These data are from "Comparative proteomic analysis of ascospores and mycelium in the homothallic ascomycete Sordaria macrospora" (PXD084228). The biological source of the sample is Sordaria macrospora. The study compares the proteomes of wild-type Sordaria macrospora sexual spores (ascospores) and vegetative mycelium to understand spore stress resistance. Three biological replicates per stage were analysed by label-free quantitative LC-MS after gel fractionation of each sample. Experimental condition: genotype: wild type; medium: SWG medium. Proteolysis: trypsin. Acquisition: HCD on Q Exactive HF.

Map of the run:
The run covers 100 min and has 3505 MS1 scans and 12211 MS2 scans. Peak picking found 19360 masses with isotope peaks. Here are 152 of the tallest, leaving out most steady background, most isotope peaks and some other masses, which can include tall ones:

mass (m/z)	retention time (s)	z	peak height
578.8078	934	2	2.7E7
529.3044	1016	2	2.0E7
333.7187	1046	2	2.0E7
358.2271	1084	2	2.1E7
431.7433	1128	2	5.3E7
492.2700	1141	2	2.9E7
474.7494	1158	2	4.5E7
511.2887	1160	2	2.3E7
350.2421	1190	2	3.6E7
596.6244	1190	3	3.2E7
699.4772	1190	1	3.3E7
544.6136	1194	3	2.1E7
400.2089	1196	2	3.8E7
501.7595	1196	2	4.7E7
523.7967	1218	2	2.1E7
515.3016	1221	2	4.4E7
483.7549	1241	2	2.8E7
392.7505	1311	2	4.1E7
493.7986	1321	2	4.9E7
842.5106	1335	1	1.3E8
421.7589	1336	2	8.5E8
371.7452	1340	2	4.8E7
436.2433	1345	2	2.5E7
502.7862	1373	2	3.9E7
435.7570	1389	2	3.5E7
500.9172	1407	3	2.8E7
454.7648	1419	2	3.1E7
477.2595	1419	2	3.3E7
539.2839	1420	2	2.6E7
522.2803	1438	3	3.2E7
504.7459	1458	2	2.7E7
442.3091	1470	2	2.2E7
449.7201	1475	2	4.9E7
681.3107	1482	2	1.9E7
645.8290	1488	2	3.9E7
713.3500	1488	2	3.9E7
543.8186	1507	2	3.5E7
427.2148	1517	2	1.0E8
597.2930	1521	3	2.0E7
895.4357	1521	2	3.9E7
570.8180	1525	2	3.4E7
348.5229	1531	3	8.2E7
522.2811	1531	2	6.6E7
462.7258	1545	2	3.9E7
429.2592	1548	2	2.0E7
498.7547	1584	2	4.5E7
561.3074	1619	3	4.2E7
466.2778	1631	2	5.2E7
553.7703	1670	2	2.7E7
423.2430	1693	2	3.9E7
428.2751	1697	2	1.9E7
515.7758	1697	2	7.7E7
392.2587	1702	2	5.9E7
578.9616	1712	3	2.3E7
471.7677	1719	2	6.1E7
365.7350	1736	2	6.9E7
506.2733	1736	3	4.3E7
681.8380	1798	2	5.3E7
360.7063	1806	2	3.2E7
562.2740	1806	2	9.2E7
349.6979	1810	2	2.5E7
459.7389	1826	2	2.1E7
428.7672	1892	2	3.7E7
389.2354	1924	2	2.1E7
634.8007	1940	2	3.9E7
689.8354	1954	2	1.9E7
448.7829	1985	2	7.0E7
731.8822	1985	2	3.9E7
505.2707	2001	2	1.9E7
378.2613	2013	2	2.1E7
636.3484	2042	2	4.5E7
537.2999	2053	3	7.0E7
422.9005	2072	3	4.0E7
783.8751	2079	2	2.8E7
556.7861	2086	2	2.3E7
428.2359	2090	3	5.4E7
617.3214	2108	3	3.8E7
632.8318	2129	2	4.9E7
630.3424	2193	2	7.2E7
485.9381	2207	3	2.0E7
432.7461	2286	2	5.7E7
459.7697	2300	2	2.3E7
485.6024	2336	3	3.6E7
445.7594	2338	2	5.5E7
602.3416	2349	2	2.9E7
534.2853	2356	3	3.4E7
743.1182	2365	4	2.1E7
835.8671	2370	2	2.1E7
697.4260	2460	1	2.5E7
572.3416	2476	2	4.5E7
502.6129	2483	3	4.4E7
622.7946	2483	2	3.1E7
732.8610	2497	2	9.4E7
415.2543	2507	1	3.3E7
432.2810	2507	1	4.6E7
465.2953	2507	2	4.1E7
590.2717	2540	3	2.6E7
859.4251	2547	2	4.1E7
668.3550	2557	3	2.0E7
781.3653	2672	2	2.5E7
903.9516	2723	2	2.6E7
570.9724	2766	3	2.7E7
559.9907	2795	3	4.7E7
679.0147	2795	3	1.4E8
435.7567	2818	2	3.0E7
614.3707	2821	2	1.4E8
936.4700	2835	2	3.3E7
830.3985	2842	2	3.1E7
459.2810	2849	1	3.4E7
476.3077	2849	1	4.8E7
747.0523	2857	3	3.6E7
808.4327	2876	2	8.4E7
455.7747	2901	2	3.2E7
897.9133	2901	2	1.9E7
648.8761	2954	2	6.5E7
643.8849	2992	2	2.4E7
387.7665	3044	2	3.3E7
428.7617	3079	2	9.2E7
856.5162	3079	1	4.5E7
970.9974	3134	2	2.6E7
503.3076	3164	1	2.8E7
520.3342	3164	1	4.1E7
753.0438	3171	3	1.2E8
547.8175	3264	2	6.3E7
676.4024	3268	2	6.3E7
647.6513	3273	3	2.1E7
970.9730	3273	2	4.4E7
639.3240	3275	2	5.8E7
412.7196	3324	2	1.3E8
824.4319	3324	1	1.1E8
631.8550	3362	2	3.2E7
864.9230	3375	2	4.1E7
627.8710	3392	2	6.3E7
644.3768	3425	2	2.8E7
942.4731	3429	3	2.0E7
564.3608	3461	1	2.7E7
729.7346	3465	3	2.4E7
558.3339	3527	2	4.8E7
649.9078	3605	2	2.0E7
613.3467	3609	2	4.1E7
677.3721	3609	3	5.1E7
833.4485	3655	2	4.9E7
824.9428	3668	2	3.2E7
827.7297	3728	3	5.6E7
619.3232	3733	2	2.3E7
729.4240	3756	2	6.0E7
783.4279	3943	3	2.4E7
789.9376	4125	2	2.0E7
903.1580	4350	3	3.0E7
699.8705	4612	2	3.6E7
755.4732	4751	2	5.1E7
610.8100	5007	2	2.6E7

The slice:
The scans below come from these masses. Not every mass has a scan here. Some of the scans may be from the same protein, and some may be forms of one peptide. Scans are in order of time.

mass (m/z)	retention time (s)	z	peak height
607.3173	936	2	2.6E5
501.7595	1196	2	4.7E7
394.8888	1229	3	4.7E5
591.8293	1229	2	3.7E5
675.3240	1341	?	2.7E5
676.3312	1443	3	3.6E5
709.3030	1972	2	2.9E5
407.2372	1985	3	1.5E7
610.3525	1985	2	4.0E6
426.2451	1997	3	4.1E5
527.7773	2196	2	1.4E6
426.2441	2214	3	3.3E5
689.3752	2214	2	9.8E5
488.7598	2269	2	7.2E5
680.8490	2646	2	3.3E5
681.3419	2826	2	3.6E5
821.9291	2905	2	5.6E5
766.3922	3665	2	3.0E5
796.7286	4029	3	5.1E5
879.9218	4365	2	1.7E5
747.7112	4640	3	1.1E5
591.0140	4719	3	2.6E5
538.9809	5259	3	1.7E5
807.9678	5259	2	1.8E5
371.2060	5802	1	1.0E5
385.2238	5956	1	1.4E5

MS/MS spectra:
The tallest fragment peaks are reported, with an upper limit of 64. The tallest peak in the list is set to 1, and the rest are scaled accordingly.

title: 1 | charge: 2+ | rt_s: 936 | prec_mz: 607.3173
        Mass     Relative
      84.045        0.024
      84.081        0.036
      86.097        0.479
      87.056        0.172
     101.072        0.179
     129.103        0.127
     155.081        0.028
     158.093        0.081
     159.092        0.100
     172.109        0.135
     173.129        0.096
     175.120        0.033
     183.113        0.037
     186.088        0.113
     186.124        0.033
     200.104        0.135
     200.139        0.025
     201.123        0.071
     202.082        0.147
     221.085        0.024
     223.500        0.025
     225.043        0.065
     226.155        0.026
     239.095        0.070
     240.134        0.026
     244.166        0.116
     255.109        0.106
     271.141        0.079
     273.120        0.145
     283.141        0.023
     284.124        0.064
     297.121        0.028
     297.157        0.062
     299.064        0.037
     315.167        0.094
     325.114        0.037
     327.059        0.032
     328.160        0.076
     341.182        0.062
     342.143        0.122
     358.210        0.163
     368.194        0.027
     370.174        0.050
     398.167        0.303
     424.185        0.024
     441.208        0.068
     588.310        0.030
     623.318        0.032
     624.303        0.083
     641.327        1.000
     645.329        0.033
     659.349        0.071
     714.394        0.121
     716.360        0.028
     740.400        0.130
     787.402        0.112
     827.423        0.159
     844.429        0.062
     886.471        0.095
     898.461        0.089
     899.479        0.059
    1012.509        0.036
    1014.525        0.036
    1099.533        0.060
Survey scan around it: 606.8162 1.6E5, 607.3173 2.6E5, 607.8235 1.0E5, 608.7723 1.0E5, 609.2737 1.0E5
Top candidate: ISNASVPGENPK isolated at M+1
Match probability: 99%
From: Uncharacterized protein (SMACR_08786, A0A8S8ZN36)
Peak annotations:
y2	244.17
y3	358.21
y6	641.33
y7	740.40
y8	827.42
y9	898.46
y10	1012.51
y11	1099.53
b2	201.12
b3	315.17
y1-H2O	129.10
y2-H2O	226.16
y3-NH3	341.18
y6-H2O	623.32
y6-NH3	624.30
b2-H2O	183.11
b3-H2O	297.16
b4-H2O	368.19
a2	173.13
internal PG	155.08
internal NA-CO	158.09
internal NA	186.09
internal SN	202.08
internal SNA-H2O	255.11
internal SNA	273.12
internal PGE	284.12
internal PGEN	398.17
imm. E-H2O	84.05
imm. K-NH3	84.08
imm. L/I	86.10
imm. N	87.06

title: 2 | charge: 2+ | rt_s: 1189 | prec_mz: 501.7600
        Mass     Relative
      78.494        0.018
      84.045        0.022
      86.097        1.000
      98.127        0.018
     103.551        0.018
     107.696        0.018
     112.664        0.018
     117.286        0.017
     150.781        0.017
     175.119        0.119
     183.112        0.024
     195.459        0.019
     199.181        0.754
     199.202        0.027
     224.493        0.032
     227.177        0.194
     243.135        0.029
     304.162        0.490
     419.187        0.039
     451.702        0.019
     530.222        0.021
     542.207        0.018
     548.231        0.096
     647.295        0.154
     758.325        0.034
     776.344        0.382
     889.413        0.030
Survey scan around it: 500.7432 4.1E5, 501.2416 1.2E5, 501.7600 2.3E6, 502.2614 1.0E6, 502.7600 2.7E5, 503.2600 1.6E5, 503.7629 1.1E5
Top candidate: LLEMPPM[Oxidation]R
Match probability: 50%
Other candidates: LLEM[Oxidation]PPMR (prob. 45%)
These differ only in where the modification sits.
From: Uncharacterized protein (SMACR_03237, A0A8S8ZZ89)
Peak annotations (top candidate):
y1	175.12
y5	647.30
y6	776.34
y7	889.41
b2	227.18
y6-H2O	758.33
a2	199.18
internal LE	243.14
imm. E-H2O	84.05
imm. L/I	86.10

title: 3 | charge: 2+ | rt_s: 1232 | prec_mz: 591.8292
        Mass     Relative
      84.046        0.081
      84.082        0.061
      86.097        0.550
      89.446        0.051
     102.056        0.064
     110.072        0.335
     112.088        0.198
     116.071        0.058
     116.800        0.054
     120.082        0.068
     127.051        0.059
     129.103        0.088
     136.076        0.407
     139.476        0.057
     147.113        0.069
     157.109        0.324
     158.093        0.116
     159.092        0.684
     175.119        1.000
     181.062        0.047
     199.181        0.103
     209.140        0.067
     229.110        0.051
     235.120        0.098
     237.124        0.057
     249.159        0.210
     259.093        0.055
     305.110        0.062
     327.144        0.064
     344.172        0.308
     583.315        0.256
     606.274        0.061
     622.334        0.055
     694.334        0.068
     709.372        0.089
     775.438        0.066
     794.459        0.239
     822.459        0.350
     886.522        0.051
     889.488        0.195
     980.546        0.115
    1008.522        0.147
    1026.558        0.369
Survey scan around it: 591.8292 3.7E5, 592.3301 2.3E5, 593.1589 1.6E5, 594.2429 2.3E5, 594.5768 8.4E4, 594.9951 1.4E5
Top candidate: RHNTLSLWR
Match probability: 99%
From: Ribosomal protein L15 (SMACR_02458, A0A8S8ZS62)
Peak annotations:
y1	175.12
y6	775.44
y7	889.49
y8	1026.56
b5	622.33
b6	709.37
b7	822.46
b8	1008.52
y1-H2O	157.11
y1-NH3	158.09
y2-NH3	344.17
a7	794.46
a8	980.55
precursor-NH3^2	583.32
imm. L/I	86.10
imm. H	110.07
imm. R-NH3	112.09
imm. W	159.09

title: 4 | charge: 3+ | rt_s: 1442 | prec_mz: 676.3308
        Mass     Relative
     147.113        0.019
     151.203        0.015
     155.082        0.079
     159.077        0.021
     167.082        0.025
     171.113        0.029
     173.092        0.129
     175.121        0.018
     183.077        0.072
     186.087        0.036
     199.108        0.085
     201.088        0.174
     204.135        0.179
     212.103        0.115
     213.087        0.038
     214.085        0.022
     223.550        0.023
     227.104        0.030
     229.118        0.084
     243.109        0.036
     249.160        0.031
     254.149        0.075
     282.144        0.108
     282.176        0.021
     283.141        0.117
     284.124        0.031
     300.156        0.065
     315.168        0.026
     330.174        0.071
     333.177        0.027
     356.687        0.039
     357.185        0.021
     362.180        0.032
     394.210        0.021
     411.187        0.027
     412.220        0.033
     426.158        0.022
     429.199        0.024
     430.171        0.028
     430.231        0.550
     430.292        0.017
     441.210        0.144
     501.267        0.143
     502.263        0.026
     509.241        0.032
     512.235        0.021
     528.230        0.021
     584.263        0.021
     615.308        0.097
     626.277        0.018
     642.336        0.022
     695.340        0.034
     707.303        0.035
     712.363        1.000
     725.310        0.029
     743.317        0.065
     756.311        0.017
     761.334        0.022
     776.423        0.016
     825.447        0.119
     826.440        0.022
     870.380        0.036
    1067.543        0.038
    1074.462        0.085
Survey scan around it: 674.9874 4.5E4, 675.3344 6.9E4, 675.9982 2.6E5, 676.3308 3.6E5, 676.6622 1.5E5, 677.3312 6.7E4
Top candidate: EAVETGSSPTGGQIPNAPEGK isolated at M+1
Match probability: 99%
From: Uncharacterized protein (SMACR_08786, A0A8S8ZN36)
Peak annotations:
y1	147.11
y2	204.14
y3	333.18
y4	430.23
y5	501.27
y6	615.31
y7	712.36
y7^2	356.69
y8	825.45
y11	1067.54
b2	201.09
b3	300.16
b4	429.20
b8	761.33
y3-H2O	315.17
y4-H2O	412.22
y7-NH3	695.34
b2-H2O	183.08
b3-H2O	282.14
b4-H2O	411.19
b5-H2O	512.24
b8-H2O	743.32
a2	173.09
internal TG	159.08
internal AV	171.11
internal GQ	186.09
internal PT	199.11
internal PN	212.10
internal PE	227.10
internal VE	229.12
internal GGQ	243.11
internal PNA	283.14
internal PEG	284.12
internal PTGGQ	441.21

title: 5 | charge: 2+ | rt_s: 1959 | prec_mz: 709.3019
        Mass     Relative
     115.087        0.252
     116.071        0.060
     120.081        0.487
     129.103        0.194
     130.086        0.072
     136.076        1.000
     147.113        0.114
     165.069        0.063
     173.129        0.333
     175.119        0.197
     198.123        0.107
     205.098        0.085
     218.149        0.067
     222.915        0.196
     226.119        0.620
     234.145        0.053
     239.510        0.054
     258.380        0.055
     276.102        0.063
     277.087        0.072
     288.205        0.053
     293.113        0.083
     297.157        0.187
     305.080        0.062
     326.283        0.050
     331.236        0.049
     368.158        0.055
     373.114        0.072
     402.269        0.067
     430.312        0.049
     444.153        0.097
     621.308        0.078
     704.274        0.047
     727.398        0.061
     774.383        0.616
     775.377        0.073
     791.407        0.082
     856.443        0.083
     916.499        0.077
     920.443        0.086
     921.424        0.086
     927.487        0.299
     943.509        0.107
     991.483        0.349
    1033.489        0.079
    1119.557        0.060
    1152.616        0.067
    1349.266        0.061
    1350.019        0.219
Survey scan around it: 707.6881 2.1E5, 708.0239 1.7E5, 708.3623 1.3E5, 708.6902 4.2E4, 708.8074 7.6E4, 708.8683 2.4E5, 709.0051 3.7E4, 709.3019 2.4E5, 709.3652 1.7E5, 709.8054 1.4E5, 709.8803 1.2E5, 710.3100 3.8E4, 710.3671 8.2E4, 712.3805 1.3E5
Top candidate: not identified

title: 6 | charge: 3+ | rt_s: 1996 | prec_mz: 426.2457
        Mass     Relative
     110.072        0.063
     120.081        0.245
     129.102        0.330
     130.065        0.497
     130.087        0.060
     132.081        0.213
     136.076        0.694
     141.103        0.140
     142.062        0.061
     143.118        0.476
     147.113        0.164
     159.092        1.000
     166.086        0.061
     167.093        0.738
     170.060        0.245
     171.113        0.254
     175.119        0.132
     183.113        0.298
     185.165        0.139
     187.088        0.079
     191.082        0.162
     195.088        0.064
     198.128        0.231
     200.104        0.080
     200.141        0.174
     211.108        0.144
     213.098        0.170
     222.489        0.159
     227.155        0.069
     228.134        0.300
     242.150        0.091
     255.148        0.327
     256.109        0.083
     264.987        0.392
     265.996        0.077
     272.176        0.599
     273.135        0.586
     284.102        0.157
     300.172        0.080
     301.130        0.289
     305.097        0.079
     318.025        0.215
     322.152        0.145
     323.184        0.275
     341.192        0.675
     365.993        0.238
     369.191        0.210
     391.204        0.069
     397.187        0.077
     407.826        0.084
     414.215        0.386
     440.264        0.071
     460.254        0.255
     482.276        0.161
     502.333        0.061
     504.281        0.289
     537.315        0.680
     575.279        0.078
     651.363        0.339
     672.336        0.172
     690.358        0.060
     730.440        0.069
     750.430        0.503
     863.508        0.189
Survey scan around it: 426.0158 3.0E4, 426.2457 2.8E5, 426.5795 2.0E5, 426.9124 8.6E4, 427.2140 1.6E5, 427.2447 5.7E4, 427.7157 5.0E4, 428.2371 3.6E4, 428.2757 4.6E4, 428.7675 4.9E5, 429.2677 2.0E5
Top candidate: INWIVNPVH[Carbamidomethyl]K
Match probability: 90%
From: Ribosomal protein L15 (SMACR_02458, A0A8S8ZS62)
Peak annotations:
y1	147.11
y2	341.19
y3	440.26
y4	537.32
y5	651.36
y6	750.43
y7	863.51
b2	228.13
b3	414.22
y1-H2O	129.10
y1-NH3	130.09
y2-H2O	323.18
b2-NH3	211.11
b3-NH3	397.19
a2	200.14
imm. H	110.07
imm. W	159.09

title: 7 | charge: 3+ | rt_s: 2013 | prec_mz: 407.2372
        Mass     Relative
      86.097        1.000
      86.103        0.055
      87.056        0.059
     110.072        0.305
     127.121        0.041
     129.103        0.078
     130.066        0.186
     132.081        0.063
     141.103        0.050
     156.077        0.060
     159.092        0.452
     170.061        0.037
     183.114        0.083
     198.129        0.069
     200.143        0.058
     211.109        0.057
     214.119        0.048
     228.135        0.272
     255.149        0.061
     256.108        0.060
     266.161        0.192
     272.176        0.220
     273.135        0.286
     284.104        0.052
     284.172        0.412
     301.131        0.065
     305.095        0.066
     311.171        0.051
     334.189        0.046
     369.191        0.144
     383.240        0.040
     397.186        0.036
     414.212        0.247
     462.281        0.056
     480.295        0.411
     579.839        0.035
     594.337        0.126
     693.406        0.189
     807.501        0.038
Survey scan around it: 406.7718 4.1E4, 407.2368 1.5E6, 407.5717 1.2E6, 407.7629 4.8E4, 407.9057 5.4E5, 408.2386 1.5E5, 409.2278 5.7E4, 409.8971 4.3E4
Against scan 6, the neutral mass is about 57.03 Da lighter. Shared peaks include that scan's b2 and b3. Shifted by that mass: scan 6's y2 to 284.17, y3 to 383.24, y4 to 480.30, y5 to 594.34, y6 to 693.41.
Top candidate: INWIVNPVHK
Match probability: 99%
From: Ribosomal protein L15 (SMACR_02458, A0A8S8ZS62)
Peak annotations:
y2	284.17
y3	383.24
y4	480.30
y5	594.34
y6	693.41
b2	228.14
b3	414.21
y1-H2O	129.10
y2-H2O	266.16
y4-H2O	462.28
b2-NH3	211.11
b3-NH3	397.19
a2	200.14
internal VN	214.12
internal NW-CO	273.14
internal NW	301.13
internal VNP	311.17
internal PVH	334.19
imm. L/I	86.10
imm. N	87.06
imm. H	110.07
imm. W	159.09

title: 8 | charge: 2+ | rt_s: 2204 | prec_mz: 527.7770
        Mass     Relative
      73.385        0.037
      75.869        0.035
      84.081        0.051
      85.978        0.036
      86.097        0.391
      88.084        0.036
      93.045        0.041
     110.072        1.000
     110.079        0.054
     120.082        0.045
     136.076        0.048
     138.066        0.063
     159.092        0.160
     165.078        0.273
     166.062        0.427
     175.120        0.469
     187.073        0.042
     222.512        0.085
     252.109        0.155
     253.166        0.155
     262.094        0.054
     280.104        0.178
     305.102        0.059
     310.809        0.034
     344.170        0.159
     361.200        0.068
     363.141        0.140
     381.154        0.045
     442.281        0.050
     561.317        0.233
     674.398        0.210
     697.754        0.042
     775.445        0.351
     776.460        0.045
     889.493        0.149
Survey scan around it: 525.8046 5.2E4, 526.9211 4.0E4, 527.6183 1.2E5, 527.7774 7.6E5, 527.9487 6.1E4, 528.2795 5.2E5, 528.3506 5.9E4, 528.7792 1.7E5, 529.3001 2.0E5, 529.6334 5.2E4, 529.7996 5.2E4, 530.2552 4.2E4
Compared with scan 3, this peptide measures about 128.10 Da lighter. Shared peaks include that scan's y1, y6 and y7.
Top candidate: [Formyl]-HNTLSLWR
Match probability: 90%
From: Ribosomal protein L15 (SMACR_02458, A0A8S8ZS62)
Peak annotations:
y1	175.12
y2	361.20
y4	561.32
y5	674.40
y6	775.45
y7	889.49
b1	166.06
b2	280.10
b3	381.15
y2-NH3	344.17
b2-H2O	262.09
b3-H2O	363.14
a1	138.07
a2	252.11
imm. L/I	86.10
imm. H	110.07
imm. W	159.09

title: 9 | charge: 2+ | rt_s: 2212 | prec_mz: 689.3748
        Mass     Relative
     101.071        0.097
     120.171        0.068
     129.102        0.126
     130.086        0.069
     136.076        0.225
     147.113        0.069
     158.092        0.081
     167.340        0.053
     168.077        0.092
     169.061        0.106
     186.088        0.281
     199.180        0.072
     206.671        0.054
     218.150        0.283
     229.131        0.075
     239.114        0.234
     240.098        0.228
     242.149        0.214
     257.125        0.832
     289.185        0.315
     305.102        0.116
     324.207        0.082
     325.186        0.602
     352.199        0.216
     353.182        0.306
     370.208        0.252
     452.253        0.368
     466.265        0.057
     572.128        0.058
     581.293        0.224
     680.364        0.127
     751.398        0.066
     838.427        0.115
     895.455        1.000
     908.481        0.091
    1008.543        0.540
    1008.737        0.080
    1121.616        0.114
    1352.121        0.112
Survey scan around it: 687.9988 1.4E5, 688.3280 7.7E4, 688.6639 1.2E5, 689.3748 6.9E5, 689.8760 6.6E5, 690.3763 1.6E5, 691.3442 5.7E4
Top candidate: QGALLGSAVEYAAK
Match probability: 99%
From: Ran guanine nucleotide release factor (SMACR_05916, A0A8S8ZTW3)
Peak annotations:
y1	147.11
y2	218.15
y3	289.19
y4	452.25
y5	581.29
y6	680.36
y7	751.40
y8	838.43
y9	895.46
y10	1008.54
y11	1121.62
b2	186.09
b3	257.13
b4	370.21
y1-H2O	129.10
y1-NH3	130.09
b2-H2O	168.08
b2-NH3	169.06
b3-H2O	239.11
b3-NH3	240.10
b4-H2O	352.20
b4-NH3	353.18
b5-NH3	466.27
b10-H2O	908.48
a1	101.07
a2	158.09
a3	229.13
internal GAL	242.15
imm. Y	136.08

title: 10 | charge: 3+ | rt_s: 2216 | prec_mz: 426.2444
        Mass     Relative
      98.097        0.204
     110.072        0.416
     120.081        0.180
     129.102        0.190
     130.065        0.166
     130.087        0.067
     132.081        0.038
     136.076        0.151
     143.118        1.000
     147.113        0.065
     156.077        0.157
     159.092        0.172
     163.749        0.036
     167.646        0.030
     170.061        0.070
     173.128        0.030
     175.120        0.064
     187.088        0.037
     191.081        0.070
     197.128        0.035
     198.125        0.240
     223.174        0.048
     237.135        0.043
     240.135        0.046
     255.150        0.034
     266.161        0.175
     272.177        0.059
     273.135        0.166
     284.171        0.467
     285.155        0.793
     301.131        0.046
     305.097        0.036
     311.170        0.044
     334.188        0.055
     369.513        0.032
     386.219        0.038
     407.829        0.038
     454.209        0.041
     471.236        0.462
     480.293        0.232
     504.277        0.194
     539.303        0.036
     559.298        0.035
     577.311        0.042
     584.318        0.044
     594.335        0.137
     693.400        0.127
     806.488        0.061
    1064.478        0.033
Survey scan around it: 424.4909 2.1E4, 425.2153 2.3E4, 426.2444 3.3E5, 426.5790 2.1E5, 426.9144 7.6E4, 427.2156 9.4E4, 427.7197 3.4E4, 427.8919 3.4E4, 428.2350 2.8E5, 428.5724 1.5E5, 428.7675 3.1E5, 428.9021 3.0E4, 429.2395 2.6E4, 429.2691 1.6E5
Against scan 7, this peptide measures about 57.02 Da heavier. Recurring here: that scan's y2, y4, y5 and y6. Moved by the same mass: scan 7's b2 to 285.16, b3 to 471.24.
Top candidate: [Carbamidomethyl]-INWIVNPVHK
Match probability: 70%
Other candidates: something unlisted (prob. 30%)
From: Ribosomal protein L15 (SMACR_02458, A0A8S8ZS62), if the peptide is right
Peak annotations:
y1	147.11
y2	284.17
y4	480.29
y5	594.34
y6	693.40
y7	806.49
b2	285.16
b3	471.24
b4	584.32
y1-H2O	129.10
y1-NH3	130.09
y2-H2O	266.16
y5-NH3	577.31
b3-NH3	454.21
a1	143.12
internal PV	197.13
internal VH	237.14
internal NW-CO	273.14
internal NW	301.13
internal VNP	311.17
internal PVH	334.19
imm. H	110.07
imm. W	159.09

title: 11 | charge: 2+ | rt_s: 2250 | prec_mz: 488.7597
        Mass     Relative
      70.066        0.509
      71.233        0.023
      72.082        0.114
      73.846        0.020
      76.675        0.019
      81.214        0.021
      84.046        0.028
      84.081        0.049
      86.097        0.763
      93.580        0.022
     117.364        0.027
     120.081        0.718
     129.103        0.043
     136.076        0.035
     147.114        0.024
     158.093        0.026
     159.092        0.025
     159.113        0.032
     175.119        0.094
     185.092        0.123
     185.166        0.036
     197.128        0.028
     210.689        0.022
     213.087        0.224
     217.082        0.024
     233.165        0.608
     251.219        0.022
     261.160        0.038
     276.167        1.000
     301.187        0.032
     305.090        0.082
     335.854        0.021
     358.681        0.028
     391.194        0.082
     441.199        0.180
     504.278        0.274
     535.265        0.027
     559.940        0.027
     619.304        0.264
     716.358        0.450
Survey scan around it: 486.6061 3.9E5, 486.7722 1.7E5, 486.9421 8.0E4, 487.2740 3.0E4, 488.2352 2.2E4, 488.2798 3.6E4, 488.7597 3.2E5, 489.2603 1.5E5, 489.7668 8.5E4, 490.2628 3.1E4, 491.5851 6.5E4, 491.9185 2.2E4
Top candidate: LFPDIDTR
Match probability: 99%
From: isopentenyl-diphosphate Delta-isomerase (SMACR_04800, A0A8S9A3L4)
Peak annotations:
y1	175.12
y2	276.17
y3	391.19
y4	504.28
y5	619.30
y6	716.36
y6^2	358.68
b2	261.16
y1-NH3	158.09
a2	233.17
internal PD-CO	185.09
internal PD	213.09
internal DT	217.08
internal PDID	441.20
imm. P	70.07
imm. L/I	86.10
imm. F	120.08

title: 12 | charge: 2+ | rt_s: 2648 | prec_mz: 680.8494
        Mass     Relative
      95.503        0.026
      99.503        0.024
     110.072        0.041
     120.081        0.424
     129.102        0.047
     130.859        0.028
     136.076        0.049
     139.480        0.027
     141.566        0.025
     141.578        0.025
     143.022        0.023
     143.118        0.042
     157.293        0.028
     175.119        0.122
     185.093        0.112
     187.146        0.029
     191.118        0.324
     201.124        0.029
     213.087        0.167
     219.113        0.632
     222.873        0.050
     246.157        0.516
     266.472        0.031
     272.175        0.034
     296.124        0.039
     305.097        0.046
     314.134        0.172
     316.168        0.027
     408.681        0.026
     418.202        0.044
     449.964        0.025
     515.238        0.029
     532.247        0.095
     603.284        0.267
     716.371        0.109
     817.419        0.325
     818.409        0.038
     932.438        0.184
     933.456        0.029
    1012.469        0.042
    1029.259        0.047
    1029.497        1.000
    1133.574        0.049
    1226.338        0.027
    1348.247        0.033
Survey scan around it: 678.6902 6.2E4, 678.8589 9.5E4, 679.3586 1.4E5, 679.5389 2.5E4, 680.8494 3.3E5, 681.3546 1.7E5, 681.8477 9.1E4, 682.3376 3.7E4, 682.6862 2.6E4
Top candidate: FAIPDTLANGDAR
Match probability: 99%
From: Uncharacterized protein (SMACR_08786, A0A8S8ZN36)
Peak annotations:
y1	175.12
y2	246.16
y4	418.20
y5	532.25
y6	603.28
y7	716.37
y8	817.42
y9	932.44
y10	1029.50
b2	219.11
y10-NH3	1012.47
a2	191.12
internal PD-CO	185.09
internal PD	213.09
internal PDT-H2O	296.12
internal PDT	314.13
imm. F	120.08

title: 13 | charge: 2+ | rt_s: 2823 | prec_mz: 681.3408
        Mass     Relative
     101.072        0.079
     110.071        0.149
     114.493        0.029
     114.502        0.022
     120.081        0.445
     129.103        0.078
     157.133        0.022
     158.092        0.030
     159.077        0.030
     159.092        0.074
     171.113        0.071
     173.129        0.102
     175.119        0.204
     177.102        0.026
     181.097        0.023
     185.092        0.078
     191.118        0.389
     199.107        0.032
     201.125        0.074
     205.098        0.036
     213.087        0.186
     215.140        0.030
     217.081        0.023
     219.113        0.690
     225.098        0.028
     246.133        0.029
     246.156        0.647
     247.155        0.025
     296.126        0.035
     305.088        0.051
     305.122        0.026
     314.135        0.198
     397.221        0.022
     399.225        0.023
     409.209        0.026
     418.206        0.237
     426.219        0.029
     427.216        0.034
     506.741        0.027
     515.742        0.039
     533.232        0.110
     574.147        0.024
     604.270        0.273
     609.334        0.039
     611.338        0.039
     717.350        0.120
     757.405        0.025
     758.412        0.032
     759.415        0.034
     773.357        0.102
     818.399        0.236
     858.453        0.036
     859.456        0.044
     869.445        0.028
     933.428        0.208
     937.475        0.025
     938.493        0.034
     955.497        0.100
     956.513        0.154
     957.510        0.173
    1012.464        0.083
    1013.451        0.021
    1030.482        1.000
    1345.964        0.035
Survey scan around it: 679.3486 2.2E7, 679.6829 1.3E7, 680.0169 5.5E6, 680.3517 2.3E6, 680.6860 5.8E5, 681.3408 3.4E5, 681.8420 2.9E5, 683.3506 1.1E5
Relative to scan 12, this peptide measures about 0.98 Da heavier. Recurring here: that scan's b2, y1, y2 and y4. Moved by the same mass: that scan's y5 to 533.23, y6 to 604.27, y7 to 717.35, y8 to 818.40, y9 to 933.43.
Top candidate: FAIPDTLAN[Deamidated]GDAR
Match probability: 99%
From: Uncharacterized protein (SMACR_08786, A0A8S8ZN36)
Peak annotations:
y1	175.12
y2	246.16
y4	418.21
y5	533.23
y6	604.27
y7	717.35
y8	818.40
y9	933.43
y10	1030.48
y10^2	515.74
b2	219.11
b7	758.41
y1-NH3	158.09
y10-H2O	1012.46
y10-NH3	1013.45
y10-H2O^2	506.74
a2	191.12
internal PD-CO	185.09
internal PD	213.09
internal TL	215.14
internal DT	217.08
internal PDT-H2O	296.13
internal PDT	314.14
internal IPDT	427.22
imm. F	120.08

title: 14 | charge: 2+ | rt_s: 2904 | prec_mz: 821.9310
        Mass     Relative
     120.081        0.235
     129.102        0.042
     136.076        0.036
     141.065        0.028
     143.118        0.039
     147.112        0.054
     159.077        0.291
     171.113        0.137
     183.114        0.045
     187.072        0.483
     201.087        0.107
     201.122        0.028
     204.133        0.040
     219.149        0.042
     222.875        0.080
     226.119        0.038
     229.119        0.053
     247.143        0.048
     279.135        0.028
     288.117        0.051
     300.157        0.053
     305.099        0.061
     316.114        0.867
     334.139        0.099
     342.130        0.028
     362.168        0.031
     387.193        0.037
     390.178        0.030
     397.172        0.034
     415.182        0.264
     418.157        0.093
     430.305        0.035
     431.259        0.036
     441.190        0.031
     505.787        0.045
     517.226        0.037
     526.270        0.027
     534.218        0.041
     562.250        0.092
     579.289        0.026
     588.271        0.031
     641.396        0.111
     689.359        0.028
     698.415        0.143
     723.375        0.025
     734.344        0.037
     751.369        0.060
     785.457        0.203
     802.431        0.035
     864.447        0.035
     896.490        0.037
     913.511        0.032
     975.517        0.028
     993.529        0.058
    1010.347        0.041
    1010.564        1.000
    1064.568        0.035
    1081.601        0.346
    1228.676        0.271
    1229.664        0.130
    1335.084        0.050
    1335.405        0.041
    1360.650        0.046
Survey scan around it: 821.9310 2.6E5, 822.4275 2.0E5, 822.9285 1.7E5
Top candidate: DAEVFAPQSGPNGLIK
Match probability: 99%
From: Uricase (SMACR_02127, A0A8S8ZWE1)
Peak annotations:
y1	147.11
y4	430.31
y6	641.40
y7	698.42
y8	785.46
y9	913.51
y10	1010.56
y10^2	505.79
y11	1081.60
y12	1228.68
b2	187.07
b3	316.11
b4	415.18
b5	562.25
y1-H2O	129.10
y9-NH3	896.49
y10-NH3	993.53
y11-NH3	1064.57
b4-H2O	397.17
a2	159.08
a3	288.12
internal GL-CO	143.12
internal GL	171.11
internal AE	201.09
internal EV-CO	201.12
internal VF-CO	219.15
internal PQ	226.12
internal EV	229.12
internal VF	247.14
internal AEV	300.16
imm. F	120.08

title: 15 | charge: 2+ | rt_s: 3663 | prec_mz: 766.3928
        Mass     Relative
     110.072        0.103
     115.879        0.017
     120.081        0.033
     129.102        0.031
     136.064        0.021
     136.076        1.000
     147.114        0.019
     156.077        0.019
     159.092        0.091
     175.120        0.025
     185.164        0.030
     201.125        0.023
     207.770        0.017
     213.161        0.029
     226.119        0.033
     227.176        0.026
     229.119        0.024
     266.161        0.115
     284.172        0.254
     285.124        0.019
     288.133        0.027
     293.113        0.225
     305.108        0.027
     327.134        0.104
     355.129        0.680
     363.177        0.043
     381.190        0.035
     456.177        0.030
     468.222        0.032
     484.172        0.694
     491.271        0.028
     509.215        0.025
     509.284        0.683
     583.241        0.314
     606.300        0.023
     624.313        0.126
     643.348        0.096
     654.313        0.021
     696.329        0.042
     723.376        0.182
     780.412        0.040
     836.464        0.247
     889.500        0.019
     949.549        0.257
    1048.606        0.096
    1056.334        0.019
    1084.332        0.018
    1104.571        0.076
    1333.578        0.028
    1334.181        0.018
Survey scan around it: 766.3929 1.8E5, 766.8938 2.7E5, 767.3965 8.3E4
Top candidate: [Formyl]-YYEVILVDPQHK
Match probability: 90%
From: Ribosomal protein L15 (SMACR_02458, A0A8S8ZS62)
Peak annotations:
y1	147.11
y2	284.17
y4	509.28
y5	624.31
y6	723.38
y7	836.46
y8	949.55
y9	1048.61
b2	355.13
b3	484.17
b4	583.24
b5	696.33
y1-H2O	129.10
y2-H2O	266.16
y4-H2O	491.27
y5-H2O	606.30
a2	327.13
a3	456.18
internal VI-CO	185.16
internal EV-CO	201.13
internal VI	213.16
internal PQ	226.12
internal IL	227.18
internal EV	229.12
internal YE	293.11
internal PQH	363.18
imm. H	110.07
imm. Y	136.08

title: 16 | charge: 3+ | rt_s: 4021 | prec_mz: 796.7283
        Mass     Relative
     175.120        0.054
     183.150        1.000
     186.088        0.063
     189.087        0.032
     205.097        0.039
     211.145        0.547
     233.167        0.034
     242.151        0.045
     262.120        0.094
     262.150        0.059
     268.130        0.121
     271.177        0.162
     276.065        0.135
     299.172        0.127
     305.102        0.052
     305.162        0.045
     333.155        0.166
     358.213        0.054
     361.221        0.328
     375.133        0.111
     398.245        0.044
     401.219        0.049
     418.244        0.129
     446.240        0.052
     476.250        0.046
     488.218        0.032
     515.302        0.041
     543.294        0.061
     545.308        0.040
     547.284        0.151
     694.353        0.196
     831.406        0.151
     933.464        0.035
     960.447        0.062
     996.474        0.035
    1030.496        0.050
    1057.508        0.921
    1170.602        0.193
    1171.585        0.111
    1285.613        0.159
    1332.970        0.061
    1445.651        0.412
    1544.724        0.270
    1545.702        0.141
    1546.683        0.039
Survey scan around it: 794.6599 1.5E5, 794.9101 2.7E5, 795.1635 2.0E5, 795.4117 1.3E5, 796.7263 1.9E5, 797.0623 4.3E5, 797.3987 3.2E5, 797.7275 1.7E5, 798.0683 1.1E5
Top candidate: STPLFGGAIVC[Carbamidomethyl]DLPEHFADVSR
Match probability: 99%
From: Ran guanine nucleotide release factor (SMACR_05916, A0A8S8ZTW3)
Peak annotations:
y1	175.12
y2	262.15
y3	361.22
y4	476.25
y5	547.28
y6	694.35
y7	831.41
y8	960.45
y9	1057.51
y10	1170.60
y11	1285.61
y12	1445.65
y13	1544.72
b2	189.09
b3-H2O	268.13
internal PL-CO	183.15
internal GGA	186.09
internal FG	205.10
internal PL	211.15
internal GAI	242.15
internal FGG	262.12
internal C[Carbamidomethyl]D	276.07
internal GGAI	299.17
internal FGGA	333.16
internal PLF	358.21
internal VC[Carbamidomethyl]D	375.13
internal IVC[Carbamidomethyl]D	488.22
internal PLFGGA	543.29

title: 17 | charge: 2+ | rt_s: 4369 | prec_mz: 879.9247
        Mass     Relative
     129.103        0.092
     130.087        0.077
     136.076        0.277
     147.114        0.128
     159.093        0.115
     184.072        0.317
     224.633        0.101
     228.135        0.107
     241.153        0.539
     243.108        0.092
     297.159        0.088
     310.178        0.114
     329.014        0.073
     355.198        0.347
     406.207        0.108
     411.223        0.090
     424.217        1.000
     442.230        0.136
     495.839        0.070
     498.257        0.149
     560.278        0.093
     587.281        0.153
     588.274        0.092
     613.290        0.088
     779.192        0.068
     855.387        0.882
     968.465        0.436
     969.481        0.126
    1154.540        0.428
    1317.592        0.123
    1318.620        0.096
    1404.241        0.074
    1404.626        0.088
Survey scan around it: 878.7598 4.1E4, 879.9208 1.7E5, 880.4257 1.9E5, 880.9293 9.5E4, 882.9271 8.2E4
Top candidate: [Formyl]-VLNSYWINQDSTYK
Match probability: 90%
From: Ribosomal protein L15 (SMACR_02458, A0A8S8ZS62)
Peak annotations:
y1	147.11
y2	310.18
y3	411.22
y4	498.26
y5	613.29
y7	855.39
y8	968.47
y9	1154.54
y10	1317.59
y11	1404.63
b2	241.15
b3	355.20
b4	442.23
y1-H2O	129.10
y1-NH3	130.09
b4-H2O	424.22
b5-H2O	587.28
b5-NH3	588.27
internal LN	228.14
internal NQ	243.11
imm. Y	136.08
imm. W	159.09

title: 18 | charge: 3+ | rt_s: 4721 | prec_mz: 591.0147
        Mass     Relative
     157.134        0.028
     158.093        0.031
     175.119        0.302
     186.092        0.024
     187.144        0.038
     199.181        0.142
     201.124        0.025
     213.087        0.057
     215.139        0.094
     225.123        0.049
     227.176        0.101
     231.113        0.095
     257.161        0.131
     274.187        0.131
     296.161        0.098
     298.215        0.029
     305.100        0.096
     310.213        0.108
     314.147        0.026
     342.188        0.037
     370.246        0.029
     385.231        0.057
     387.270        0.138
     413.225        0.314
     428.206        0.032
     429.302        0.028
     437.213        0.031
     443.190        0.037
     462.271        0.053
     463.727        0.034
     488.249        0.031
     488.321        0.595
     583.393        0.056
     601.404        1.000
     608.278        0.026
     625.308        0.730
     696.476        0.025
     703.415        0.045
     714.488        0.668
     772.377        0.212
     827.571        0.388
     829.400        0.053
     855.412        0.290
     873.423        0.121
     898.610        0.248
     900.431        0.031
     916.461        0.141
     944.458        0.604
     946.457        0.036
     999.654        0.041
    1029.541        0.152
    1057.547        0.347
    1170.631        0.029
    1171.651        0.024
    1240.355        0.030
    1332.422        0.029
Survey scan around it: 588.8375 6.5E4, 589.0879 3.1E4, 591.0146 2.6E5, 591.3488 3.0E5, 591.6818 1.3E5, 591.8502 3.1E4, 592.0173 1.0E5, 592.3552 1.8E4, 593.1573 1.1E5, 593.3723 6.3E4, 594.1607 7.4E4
Top candidate: RGQAPDFTALILTLVR
Match probability: 99%
From: Ran guanine nucleotide release factor (SMACR_05916, A0A8S8ZTW3)
Peak annotations:
y1	175.12
y2	274.19
y3	387.27
y4	488.32
y5	601.40
y6	714.49
y7	827.57
y8	898.61
y9	999.65
b3	342.19
b4	413.23
b6	625.31
b7	772.38
b8	873.42
b8^2	437.21
b9	944.46
b10	1057.55
b11	1170.63
y1-NH3	158.09
y2-NH3	257.16
y3-NH3	370.25
y5-H2O	583.39
y6-H2O	696.48
b6-NH3	608.28
b8-H2O	855.41
b8-H2O^2	428.21
b9-H2O^2	463.73
a4	385.23
a9	916.46
internal LT-CO	187.14
internal LI-CO	199.18
internal PD	213.09
internal LT	215.14
internal LI	227.18
internal ALI	298.22

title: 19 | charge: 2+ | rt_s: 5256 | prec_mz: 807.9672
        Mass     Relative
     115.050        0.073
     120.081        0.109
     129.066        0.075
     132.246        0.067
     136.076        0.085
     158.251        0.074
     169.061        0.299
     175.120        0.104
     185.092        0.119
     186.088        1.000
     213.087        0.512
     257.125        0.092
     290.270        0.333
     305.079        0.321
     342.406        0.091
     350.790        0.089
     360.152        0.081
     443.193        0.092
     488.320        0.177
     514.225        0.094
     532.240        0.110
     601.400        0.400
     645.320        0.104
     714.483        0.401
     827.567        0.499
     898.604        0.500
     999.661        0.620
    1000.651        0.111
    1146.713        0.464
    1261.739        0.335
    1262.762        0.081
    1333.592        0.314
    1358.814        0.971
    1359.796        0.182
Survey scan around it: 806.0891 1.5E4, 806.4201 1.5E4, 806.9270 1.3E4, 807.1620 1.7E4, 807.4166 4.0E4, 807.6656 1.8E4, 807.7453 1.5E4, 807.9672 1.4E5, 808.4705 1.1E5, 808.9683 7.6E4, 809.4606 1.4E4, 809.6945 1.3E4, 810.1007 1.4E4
Relative to scan 18, the neutral mass is about 156.10 Da lighter. Shared peaks include scan 18's y1, y4, y5, y6, y7, y8 and y9. Moved by the same mass: that scan's b3 to 186.09 (b2 here), b4 to 257.13 (b3 here).
Top candidate: GQAPDFTALILTLVR
Match probability: 99%
From: Ran guanine nucleotide release factor (SMACR_05916, A0A8S8ZTW3)
Peak annotations:
y1	175.12
y4	488.32
y5	601.40
y6	714.48
y7	827.57
y8	898.60
y9	999.66
y10	1146.71
y11	1261.74
y12	1358.81
b2	186.09
b3	257.13
b2-NH3	169.06
internal PD-CO	185.09
internal PD	213.09
internal PDF	360.15
internal PDFTA	532.24
internal PDFTAL	645.32
imm. F	120.08

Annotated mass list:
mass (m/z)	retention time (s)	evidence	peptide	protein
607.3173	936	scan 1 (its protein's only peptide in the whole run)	ISNASVPGENPK isolated at M+1	Uncharacterized protein (A0A8S8ZN36) (rests on one peptide)
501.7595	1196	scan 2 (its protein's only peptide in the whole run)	LLEMPPM[Oxidation]R (site uncertain)	Uncharacterized protein (A0A8S8ZZ89) (rests on one peptide)
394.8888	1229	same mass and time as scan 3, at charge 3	RHNTLSLWR	Ribosomal protein L15 (A0A8S8ZS62)
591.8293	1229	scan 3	RHNTLSLWR	Ribosomal protein L15 (A0A8S8ZS62)
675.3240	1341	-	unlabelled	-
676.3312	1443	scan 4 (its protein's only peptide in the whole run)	EAVETGSSPTGGQIPNAPEGK isolated at M+1	Uncharacterized protein (A0A8S8ZN36) (rests on one peptide)
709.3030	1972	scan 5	unlabelled	-
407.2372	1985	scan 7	INWIVNPVHK	Ribosomal protein L15 (A0A8S8ZS62)
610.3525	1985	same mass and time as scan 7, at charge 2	INWIVNPVHK	Ribosomal protein L15 (A0A8S8ZS62)
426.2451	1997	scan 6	INWIVNPVH[Carbamidomethyl]K	Ribosomal protein L15 (A0A8S8ZS62)
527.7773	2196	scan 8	[Formyl]-HNTLSLWR	Ribosomal protein L15 (A0A8S8ZS62)
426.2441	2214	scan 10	[Carbamidomethyl]-INWIVNPVHK (uncertain)	Ribosomal protein L15 (A0A8S8ZS62), if the peptide is right
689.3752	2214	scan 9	QGALLGSAVEYAAK	Ran guanine nucleotide release factor (A0A8S8ZTW3)
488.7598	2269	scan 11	LFPDIDTR	isopentenyl-diphosphate Delta-isomerase (A0A8S9A3L4)
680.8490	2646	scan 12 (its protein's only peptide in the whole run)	FAIPDTLANGDAR	Uncharacterized protein (A0A8S8ZN36) (rests on one peptide)
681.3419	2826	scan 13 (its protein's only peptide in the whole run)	FAIPDTLAN[Deamidated]GDAR	Uncharacterized protein (A0A8S8ZN36) (rests on one peptide)
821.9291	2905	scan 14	DAEVFAPQSGPNGLIK	Uricase (A0A8S8ZWE1)
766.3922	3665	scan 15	[Formyl]-YYEVILVDPQHK	Ribosomal protein L15 (A0A8S8ZS62)
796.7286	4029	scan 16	STPLFGGAIVC[Carbamidomethyl]DLPEHFADVSR	Ran guanine nucleotide release factor (A0A8S8ZTW3)
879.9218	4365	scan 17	[Formyl]-VLNSYWINQDSTYK	Ribosomal protein L15 (A0A8S8ZS62)
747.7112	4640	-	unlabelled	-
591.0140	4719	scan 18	RGQAPDFTALILTLVR	Ran guanine nucleotide release factor (A0A8S8ZTW3)
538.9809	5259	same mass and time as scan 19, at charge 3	GQAPDFTALILTLVR	Ran guanine nucleotide release factor (A0A8S8ZTW3)
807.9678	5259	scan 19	GQAPDFTALILTLVR	Ran guanine nucleotide release factor (A0A8S8ZTW3)
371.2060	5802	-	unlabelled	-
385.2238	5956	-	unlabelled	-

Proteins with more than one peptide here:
- Scans 1, 4, 12 and 13: 3 peptides of Uncharacterized protein (SMACR_08786, A0A8S8ZN36). These scans cover residues 82-102, 120-132 and 154-165 of its 211 residues.
- Scans 3, 6, 7, 8, 15 and 17: 5 peptides of Ribosomal protein L15 (SMACR_02458, A0A8S8ZS62). These scans cover residues 115-140, 148-157 and 193-201 of its 203 residues. Scan 10 may belong here too.
- Scans 9, 16, 18 and 19: 4 peptides of Ran guanine nucleotide release factor (SMACR_05916, A0A8S8ZTW3). These scans cover residues 6-27, 123-138 and 171-184 of its 200 residues.